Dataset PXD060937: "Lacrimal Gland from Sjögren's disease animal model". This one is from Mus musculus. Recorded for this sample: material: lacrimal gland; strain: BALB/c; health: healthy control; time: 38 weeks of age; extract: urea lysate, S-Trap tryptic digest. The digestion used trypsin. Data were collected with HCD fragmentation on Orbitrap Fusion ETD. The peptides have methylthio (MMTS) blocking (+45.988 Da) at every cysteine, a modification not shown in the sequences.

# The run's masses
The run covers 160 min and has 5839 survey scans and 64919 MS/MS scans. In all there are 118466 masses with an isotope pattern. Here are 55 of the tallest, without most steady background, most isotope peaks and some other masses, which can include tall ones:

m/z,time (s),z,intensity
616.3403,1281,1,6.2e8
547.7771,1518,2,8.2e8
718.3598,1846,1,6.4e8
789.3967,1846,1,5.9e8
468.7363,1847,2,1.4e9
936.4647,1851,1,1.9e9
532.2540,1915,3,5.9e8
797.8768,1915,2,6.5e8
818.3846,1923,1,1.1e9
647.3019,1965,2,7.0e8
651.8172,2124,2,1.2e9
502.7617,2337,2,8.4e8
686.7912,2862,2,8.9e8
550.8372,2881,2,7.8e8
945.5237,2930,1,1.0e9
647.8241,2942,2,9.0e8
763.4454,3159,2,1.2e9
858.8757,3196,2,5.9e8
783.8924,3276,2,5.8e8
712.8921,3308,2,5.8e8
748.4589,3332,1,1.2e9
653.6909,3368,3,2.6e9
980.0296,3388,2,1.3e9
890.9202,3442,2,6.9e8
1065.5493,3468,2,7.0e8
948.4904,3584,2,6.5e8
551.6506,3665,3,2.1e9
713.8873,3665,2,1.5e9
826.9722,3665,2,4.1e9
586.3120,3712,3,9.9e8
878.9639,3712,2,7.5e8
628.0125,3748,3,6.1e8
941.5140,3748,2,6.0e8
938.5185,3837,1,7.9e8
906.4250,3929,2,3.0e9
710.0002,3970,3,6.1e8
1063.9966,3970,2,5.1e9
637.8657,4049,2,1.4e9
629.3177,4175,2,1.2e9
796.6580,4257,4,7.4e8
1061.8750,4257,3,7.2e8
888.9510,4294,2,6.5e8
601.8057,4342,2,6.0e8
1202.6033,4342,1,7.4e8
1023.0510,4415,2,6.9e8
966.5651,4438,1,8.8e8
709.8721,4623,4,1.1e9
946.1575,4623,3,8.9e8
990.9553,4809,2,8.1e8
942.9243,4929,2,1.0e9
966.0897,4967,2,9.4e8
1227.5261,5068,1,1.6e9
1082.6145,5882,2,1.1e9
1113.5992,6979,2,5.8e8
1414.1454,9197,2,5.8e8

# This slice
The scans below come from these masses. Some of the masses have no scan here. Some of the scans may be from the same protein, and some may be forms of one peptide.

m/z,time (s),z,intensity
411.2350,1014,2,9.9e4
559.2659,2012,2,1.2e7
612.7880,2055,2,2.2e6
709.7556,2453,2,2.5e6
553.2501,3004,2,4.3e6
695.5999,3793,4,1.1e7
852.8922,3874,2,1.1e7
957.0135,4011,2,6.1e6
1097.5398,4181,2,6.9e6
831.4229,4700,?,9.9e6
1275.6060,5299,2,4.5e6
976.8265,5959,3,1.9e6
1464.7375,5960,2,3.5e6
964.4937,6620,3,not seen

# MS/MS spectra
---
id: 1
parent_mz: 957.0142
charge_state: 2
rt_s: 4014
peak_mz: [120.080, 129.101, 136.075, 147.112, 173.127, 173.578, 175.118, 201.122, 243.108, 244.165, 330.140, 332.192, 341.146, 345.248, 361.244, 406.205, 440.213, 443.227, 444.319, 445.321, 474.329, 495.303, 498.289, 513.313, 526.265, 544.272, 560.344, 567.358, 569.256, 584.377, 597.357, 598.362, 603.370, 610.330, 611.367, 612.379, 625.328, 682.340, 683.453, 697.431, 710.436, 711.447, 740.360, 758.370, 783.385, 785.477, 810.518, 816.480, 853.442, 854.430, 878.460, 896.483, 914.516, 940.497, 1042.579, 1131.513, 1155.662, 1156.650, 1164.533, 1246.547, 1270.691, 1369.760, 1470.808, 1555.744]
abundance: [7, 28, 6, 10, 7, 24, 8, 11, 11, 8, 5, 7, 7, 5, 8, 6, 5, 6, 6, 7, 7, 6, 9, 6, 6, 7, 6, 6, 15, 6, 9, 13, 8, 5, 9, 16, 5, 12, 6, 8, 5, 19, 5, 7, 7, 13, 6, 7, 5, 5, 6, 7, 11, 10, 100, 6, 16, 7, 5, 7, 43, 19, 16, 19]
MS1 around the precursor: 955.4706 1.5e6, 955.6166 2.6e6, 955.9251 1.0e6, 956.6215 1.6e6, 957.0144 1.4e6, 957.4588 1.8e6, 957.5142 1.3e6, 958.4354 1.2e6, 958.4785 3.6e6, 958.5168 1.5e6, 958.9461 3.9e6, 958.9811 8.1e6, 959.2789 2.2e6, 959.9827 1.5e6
Top candidate: LSNQTVDIPENVEITLK, 0.99
Source protein: Large ribosomal subunit protein uL6 (Rpl9, P51410)
Assignments: 1042.579 (y9), 1270.691 (y11), 129.101 (y1-H2O), 1369.760 (y12), 1155.662 (y10), 1470.808 (y13), 569.256 (int PENVE), 682.340 (int PENVEI), 201.122 (b2), 243.108 (int NQ), 147.112 (y1), 361.244 (y3), 603.370 (y5), 816.480 (y7), 341.146 (int PEN), 758.370 (b7), 474.329 (y4), 544.272 (b5), 173.127 (a2), 443.227 (b4), 526.265 (b5-H2O), 330.140 (int SNQ), 440.213 (int PENV), 853.442 (b8-H2O), 740.360 (b7-H2O), 625.328 (b6-H2O), 854.430 (b8-NH3)

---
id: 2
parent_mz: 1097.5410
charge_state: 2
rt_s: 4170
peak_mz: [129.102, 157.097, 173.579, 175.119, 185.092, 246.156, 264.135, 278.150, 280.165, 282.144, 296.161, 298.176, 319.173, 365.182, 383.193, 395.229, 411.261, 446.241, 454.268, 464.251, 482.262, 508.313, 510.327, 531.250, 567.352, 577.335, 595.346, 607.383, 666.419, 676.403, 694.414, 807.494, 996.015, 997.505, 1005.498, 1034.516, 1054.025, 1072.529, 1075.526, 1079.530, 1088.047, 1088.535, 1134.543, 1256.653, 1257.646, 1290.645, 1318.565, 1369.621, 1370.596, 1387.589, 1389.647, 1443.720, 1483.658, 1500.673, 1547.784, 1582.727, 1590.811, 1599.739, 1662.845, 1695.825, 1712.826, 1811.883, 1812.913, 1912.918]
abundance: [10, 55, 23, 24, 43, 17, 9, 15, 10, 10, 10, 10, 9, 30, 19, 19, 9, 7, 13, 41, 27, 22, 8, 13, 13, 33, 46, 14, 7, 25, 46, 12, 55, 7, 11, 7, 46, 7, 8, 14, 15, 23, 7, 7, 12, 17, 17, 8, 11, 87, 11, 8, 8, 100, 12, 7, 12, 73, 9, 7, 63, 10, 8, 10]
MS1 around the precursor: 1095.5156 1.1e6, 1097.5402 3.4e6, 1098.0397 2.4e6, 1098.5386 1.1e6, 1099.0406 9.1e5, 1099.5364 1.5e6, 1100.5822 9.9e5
Top candidate: LGHSHAFWALGEELLPDSGR with an M+2 precursor, 0.35; or other, 0.65
Source protein: Interferon regulatory factor 3 (Irf3, P70671), if the peptide is right
Assignments: 175.119 (y1), 1088.047 (parent-NH3++), 531.250 (y5), 1257.646 (y12 isotope), 319.173 (y3), 1072.529 (y10), 1256.653 (y12), 997.505 (y9-H2O)

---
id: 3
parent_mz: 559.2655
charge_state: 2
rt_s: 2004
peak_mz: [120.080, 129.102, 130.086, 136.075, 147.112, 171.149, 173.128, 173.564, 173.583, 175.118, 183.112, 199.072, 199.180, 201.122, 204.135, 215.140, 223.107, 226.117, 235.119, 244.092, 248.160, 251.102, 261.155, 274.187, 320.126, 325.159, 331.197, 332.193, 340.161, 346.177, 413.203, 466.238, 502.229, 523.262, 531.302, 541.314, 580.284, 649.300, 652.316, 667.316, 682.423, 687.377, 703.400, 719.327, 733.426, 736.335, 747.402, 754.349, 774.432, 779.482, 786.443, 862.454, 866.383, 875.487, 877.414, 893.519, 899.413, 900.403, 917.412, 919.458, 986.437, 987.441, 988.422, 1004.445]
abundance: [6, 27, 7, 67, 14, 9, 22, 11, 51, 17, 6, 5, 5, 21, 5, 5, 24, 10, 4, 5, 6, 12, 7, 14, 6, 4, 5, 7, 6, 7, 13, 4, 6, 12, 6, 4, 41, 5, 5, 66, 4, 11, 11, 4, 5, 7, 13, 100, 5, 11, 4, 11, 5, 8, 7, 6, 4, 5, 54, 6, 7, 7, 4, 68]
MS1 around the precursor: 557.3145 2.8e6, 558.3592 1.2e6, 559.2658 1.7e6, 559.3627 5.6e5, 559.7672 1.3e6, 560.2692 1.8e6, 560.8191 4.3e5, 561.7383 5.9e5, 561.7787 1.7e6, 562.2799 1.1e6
Top candidate: ISYSSGGGSFR, 0.99
Source protein: Keratin, type II cytoskeletal 5 (Krt5, Q922U2) (or a close relative), a common contaminant
Assignments: 754.349 (y8), 1004.445 (y10), 136.075 (imm(Y)), 667.316 (y7), 917.412 (y9), 580.284 (y6), 223.107 (int SY-CO), 173.128 (a2), 201.122 (b2), 175.118 (y1), 523.262 (y5), 251.102 (int SY), 987.441 (y10-H2O isotope), 346.177 (b3-H2O), 986.437 (y10-H2O), 736.335 (y8-H2O), 120.080 (imm(F)), 183.112 (b2-H2O), 649.300 (y7-H2O), 466.238 (y4), 325.159 (y7-H2O++)

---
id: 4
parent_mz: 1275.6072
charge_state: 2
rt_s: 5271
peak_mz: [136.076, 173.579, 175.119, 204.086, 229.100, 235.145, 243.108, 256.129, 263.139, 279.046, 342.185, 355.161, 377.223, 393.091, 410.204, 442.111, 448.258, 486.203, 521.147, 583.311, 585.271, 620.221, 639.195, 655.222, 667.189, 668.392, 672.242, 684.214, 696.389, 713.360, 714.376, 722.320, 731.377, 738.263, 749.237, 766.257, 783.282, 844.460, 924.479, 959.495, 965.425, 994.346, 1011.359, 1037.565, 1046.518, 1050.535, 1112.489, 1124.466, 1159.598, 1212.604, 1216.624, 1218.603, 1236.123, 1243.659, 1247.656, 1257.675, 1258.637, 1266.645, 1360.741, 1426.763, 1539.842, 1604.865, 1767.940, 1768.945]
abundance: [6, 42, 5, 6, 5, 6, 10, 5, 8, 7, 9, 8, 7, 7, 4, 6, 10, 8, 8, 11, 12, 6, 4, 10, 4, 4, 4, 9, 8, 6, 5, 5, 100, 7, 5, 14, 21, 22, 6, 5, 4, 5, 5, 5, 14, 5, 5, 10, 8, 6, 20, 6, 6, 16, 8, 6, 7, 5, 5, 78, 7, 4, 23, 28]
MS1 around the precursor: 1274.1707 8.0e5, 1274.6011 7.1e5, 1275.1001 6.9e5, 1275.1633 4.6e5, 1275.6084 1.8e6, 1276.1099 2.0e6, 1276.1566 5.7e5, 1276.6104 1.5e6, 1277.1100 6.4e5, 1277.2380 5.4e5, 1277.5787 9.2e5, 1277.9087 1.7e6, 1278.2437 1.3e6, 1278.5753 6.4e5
Top candidate: VYCENQPMLPIGLSDIPGEAMVK, 0.99
Source protein: Casein kinase II subunit beta (Csnk2b, P67871)
Assignments: 731.377 (y7), 1426.763 (y14), 1768.945 (y17 isotope), 1767.940 (y17), 844.460 (y8), 783.282 (b6), 1216.624 (y12), 1046.518 (y10), 766.257 (b6-NH3), 585.271 (int PGEAMV), 583.311 (int PIGLSD), 243.108 (int NQ), 655.222 (b5), 1124.466 (b9), 448.258 (y4), 342.185 (int PML), 263.139 (b2), 521.147 (int CENQ), 486.203 (int PGEAM), 355.161 (int PGEA), 1159.598 (y11), 279.046 (int CE), 1539.842 (y15), 377.223 (y3), 393.091 (int CEN), 235.145 (a2), 442.111 (int YCE), 713.360 (y7-H2O), 136.076 (imm(Y)), 959.495 (y9), 994.346 (b8-NH3), 229.100 (int PM)

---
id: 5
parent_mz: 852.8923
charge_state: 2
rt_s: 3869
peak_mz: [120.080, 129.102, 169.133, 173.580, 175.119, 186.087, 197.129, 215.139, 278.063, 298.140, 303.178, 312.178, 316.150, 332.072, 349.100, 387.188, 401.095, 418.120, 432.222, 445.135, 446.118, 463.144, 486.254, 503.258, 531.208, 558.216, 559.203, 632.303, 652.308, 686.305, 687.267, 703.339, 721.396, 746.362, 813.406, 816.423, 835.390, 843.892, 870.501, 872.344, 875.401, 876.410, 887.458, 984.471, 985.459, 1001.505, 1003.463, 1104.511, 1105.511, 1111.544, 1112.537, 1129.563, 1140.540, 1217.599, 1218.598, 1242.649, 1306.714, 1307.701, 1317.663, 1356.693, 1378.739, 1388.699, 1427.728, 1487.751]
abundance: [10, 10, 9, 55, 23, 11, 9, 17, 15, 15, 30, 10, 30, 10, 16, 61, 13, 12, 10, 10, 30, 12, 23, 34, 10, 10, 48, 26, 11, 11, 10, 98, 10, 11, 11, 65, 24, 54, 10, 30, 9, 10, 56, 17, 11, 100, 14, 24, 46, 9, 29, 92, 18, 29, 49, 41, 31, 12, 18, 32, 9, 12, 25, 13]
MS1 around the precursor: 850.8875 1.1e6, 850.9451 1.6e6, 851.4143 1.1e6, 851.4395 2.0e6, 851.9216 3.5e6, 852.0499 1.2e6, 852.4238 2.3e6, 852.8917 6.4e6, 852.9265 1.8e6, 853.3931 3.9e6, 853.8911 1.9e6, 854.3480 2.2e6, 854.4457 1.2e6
Top candidate: QCANLQNAIAEAEQR, 0.99
Source protein: Keratin, type II cytoskeletal 5 (Krt5, Q922U2) (or a close relative), a common contaminant
Assignments: 1001.505 (y9), 703.339 (y6), 1129.563 (y10), 816.423 (y7), 887.458 (y8), 843.892 (parent-H2O++), 559.203 (b5-NH3), 1242.649 (y11), 503.258 (y4), 1356.693 (y12), 303.178 (y2), 872.344 (b8-NH3), 446.118 (b4-NH3), 1112.537 (y10-NH3), 632.303 (y5), 1427.728 (y13), 175.119 (y1), 984.471 (y9-NH3), 349.100 (b3), 278.063 (b2), 463.144 (b4), 186.087 (int AN), 445.135 (b4-H2O), 332.072 (b3-NH3), 687.267 (b6-NH3), 432.222 (y3), 558.216 (b5-H2O), 1111.544 (y10-H2O)

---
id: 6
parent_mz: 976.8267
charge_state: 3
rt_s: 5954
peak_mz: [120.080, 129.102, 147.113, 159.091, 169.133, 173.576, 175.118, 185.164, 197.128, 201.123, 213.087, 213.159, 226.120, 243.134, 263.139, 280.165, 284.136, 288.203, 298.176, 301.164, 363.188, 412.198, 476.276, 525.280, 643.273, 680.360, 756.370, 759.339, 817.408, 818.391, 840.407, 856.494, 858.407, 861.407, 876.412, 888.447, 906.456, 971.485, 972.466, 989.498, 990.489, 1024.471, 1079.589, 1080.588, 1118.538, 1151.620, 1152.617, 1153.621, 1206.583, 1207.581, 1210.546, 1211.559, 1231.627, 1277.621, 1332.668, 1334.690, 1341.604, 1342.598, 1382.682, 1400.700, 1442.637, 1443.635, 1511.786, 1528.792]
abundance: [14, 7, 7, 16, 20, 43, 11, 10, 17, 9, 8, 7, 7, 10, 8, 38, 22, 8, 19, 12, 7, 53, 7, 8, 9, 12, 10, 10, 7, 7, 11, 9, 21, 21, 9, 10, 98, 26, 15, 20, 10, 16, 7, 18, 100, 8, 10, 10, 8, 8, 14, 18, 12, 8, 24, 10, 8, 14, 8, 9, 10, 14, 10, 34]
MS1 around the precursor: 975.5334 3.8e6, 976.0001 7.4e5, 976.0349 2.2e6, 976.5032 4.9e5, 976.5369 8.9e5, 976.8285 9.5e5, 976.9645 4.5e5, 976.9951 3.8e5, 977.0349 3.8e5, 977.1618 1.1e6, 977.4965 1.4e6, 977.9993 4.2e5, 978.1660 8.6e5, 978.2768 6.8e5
Top candidate: LVGSTADMTLPWQPVTLPDPEGFLTDK, 0.90
Source protein: Interferon regulatory factor 3 (Irf3, P70671)
Assignments: 1118.538 (y10), 906.456 (y8), 412.198 (int PWQ), 280.165 (int PVT-H2O), 1528.792 (y14), 971.485 (b10-H2O), 1332.668 (y12), 858.407 (b9-H2O), 169.133 (int PV-CO), 989.498 (b10), 298.176 (int PVT), 197.128 (int PV), 159.091 (imm(W)), 120.080 (imm(F)), 1231.627 (y11), 680.360 (y6), 185.164 (a2), 888.447 (y8-H2O), 1511.786 (y14-NH3), 643.273 (int PDPEGF), 1400.700 (b13), 876.412 (b9), 201.123 (int VT), 1277.621 (y23-H2O++), 213.087 (int PD), 1382.682 (b13-H2O), 525.280 (int LPWQ), 129.102 (y1-H2O), 226.120 (int QP), 147.113 (y1), 213.159 (b2), 476.276 (y4), 363.188 (y3)

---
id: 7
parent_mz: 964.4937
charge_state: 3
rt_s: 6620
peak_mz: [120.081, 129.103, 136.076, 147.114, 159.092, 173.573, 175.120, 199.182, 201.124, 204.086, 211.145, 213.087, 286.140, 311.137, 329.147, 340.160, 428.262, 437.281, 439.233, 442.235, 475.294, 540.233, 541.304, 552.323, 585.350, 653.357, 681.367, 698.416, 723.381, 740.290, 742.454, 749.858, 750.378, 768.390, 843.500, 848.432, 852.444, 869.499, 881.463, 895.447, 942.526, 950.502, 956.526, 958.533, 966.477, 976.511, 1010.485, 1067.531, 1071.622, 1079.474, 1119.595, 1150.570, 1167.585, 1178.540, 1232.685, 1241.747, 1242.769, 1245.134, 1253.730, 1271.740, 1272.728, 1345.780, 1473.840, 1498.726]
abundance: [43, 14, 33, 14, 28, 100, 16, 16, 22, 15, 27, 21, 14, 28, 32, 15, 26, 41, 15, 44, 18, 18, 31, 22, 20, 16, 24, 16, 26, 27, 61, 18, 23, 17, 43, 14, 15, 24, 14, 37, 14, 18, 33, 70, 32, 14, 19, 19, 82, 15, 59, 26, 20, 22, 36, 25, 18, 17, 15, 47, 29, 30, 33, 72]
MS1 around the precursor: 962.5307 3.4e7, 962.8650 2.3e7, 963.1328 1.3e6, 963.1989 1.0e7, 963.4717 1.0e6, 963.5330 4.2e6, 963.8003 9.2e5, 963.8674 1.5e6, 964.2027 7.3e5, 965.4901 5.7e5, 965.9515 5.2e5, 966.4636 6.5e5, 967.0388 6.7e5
Top candidate: FMCAQLPNQVLESISIIDTPGILSGAK, 0.90
Source protein: EH domain-containing protein 2 (Ehd2, Q8BH64)
Assignments: 1071.622 (y11), 958.533 (y10), 742.454 (y8), 1271.740 (y13), 120.081 (imm(F)), 843.500 (y9), 1232.685 (y24++), 740.290 (b6), 681.367 (int PNQVLE), 1178.540 (b10), 201.124 (y2-NH3), 552.323 (int PNQVL), 475.294 (y5), 1253.730 (y13-H2O), 439.233 (int PNQV), 1079.474 (b9), 147.114 (y1), 129.103 (y1-H2O)

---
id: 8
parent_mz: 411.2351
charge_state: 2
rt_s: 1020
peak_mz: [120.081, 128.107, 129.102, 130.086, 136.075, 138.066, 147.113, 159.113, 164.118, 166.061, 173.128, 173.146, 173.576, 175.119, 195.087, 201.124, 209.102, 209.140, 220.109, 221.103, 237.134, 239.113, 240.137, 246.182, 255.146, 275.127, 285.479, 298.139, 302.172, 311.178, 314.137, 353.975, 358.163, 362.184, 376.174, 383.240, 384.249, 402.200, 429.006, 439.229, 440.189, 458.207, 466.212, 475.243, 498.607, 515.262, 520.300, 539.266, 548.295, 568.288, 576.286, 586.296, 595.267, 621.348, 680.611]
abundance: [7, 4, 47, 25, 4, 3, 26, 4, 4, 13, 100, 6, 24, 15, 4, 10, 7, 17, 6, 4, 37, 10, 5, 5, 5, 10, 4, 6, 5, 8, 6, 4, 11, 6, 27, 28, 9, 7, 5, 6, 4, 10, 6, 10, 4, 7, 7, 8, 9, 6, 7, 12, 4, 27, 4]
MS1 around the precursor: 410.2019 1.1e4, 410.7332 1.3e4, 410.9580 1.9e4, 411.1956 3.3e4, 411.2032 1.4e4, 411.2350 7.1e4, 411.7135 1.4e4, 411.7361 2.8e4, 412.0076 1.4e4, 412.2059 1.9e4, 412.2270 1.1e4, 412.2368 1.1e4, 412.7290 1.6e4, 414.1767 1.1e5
Top candidate: SITHHVK, 0.95
Source protein: Ribosomal protein S6 kinase alpha-1 (Rps6ka1, P18653)
Assignments: 173.128 (a2), 129.102 (y1-H2O), 383.240 (y3), 376.174 (int THH), 621.348 (y5), 147.113 (y1), 130.086 (y1-NH3), 358.163 (int THH-H2O), 201.124 (b2), 475.243 (int THHV), 548.295 (a5), 311.178 (y5++), 576.286 (b5), 520.300 (y4), 439.229 (b4), 246.182 (y2), 302.172 (b3)

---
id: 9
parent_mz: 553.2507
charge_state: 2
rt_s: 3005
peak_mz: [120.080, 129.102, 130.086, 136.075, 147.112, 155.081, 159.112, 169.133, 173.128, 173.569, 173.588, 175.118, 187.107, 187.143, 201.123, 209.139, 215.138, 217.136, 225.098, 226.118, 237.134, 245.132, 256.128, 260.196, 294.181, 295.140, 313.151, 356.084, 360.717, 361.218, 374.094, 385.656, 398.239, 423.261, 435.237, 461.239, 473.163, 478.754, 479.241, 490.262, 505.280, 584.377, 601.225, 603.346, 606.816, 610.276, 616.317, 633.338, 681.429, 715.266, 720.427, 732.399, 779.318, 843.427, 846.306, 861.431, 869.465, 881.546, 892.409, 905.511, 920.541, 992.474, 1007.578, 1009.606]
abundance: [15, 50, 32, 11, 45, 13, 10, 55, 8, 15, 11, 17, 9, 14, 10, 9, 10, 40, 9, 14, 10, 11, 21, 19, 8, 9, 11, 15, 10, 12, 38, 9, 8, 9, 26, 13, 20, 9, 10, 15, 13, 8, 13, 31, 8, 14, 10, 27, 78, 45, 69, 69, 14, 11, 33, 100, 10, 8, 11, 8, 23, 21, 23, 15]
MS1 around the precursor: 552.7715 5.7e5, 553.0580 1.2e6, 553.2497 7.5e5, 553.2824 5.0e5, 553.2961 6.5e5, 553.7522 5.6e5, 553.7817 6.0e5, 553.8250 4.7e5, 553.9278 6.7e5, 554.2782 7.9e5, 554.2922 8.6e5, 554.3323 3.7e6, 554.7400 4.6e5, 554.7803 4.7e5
Top candidate: CSHVQNMIK, 0.99
Source protein: Large ribosomal subunit protein uL6 (Rpl9, P51410)
Assignments: 129.102 (y1-H2O), 715.266 (b6), 147.112 (y1), 374.094 (b3), 846.306 (b7), 130.086 (y1-NH3), 633.338 (y5), 435.237 (y7++), 473.163 (b4), 260.196 (y2), 356.084 (b3-H2O), 505.280 (y4), 601.225 (b5), 869.465 (y7), 616.317 (y5-NH3), 478.754 (y8++)

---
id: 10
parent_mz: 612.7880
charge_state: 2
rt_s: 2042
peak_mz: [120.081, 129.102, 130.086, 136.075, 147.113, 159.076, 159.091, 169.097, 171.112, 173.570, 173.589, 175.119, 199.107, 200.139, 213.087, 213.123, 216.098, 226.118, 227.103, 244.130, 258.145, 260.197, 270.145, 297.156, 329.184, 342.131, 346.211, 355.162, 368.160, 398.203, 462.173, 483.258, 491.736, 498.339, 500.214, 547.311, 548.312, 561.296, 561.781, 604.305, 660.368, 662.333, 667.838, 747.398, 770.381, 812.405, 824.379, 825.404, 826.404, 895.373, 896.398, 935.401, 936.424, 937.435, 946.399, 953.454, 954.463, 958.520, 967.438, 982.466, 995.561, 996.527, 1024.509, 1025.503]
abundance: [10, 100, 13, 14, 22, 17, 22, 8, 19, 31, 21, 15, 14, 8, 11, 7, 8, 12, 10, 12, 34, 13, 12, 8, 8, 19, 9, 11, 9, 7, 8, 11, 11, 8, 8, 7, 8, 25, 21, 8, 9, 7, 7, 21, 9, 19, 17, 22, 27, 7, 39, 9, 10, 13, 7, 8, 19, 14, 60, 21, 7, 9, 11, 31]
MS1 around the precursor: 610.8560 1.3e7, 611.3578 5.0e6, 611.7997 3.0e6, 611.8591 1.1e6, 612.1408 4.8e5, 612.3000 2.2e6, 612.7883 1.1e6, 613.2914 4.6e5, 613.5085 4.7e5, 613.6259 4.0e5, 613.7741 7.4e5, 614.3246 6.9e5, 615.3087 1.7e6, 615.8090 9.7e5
Top candidate: TGVACSVSQAQK, 0.99
Source protein: Large ribosomal subunit protein uL6 (Rpl9, P51410)
Assignments: 129.102 (y1-H2O), 967.438 (y9), 896.398 (y8), 258.145 (b3), 561.296 (y5), 147.113 (y1), 747.398 (y7), 159.076 (b2), 130.086 (y1-NH3), 346.211 (y3), 660.368 (y6), 329.184 (b4)
Likely co-fragmented peptide: TPAQYDASELK [z=2] - 199.107 (b2), 260.197 (y2), 270.145 (b3), 398.203 (b4), 547.311 (y5), 662.333 (y6), 825.404 (y7), 953.454 (y8)

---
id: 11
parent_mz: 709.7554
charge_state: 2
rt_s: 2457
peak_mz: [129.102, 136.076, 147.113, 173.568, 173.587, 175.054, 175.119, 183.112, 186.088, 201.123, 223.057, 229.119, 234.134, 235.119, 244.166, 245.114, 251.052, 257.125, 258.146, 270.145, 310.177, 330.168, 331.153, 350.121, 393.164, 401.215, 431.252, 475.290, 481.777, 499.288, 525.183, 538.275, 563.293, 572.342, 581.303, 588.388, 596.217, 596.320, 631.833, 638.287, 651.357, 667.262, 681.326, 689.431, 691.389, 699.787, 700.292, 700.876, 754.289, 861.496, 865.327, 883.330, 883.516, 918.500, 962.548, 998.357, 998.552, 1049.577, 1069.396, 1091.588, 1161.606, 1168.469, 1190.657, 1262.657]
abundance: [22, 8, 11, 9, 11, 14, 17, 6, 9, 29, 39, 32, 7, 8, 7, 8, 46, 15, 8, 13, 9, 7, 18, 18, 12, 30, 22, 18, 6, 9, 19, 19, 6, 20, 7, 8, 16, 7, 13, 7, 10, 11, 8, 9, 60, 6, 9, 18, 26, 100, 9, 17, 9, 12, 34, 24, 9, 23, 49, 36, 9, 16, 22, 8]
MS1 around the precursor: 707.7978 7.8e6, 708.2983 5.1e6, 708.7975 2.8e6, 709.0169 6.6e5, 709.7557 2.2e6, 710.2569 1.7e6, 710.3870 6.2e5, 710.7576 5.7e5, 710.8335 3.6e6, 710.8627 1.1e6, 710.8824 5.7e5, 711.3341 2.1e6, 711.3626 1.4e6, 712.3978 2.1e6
Top candidate: TCVADESAANCDK, 0.99
Source protein: Albumin (Alb, P07724)
Assignments: 1069.396 (y10), 251.052 (b2), 223.057 (a2), 754.289 (y7), 998.357 (y9), 129.102 (y1-H2O), 525.183 (y4), 350.121 (b3), 883.330 (y8), 596.217 (y5), 1168.469 (y11), 257.125 (int AAN), 667.262 (y6), 147.113 (y1), 865.327 (y8-H2O), 245.114 (y2-NH3)

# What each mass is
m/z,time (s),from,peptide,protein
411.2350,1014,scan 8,SITHHVK,Rps6ka1
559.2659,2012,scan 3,ISYSSGGGSFR,"Krt5 (or a close relative), a contaminant"
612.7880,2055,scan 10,TGVACSVSQAQK,Rpl9
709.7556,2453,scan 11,TCVADESAANCDK,Alb
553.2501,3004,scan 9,CSHVQNMIK,Rpl9
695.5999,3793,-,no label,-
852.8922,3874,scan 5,QCANLQNAIAEAEQR,"Krt5 (or a close relative), a contaminant"
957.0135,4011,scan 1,LSNQTVDIPENVEITLK,Rpl9
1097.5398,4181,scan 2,LGHSHAFWALGEELLPDSGR with an M+2 precursor (only a guess),"Irf3, if the peptide is right"
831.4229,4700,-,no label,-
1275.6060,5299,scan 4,VYCENQPMLPIGLSDIPGEAMVK,Csnk2b
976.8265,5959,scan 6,LVGSTADMTLPWQPVTLPDPEGFLTDK,Irf3
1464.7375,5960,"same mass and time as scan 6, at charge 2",LVGSTADMTLPWQPVTLPDPEGFLTDK,Irf3
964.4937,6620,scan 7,FMCAQLPNQVLESISIIDTPGILSGAK,Ehd2

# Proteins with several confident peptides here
- Scans 1, 9 and 10: 3 peptides of Large ribosomal subunit protein uL6 (Rpl9, P51410). These scans cover residues 5-21, 74-82 and 130-141 of its 192 residues.
- Scans 3 and 5: 2 peptides of Keratin, type II cytoskeletal 5 (Krt5, Q922U2), a common contaminant. These scans cover residues 71-81 and 400-414 of its 580 residues.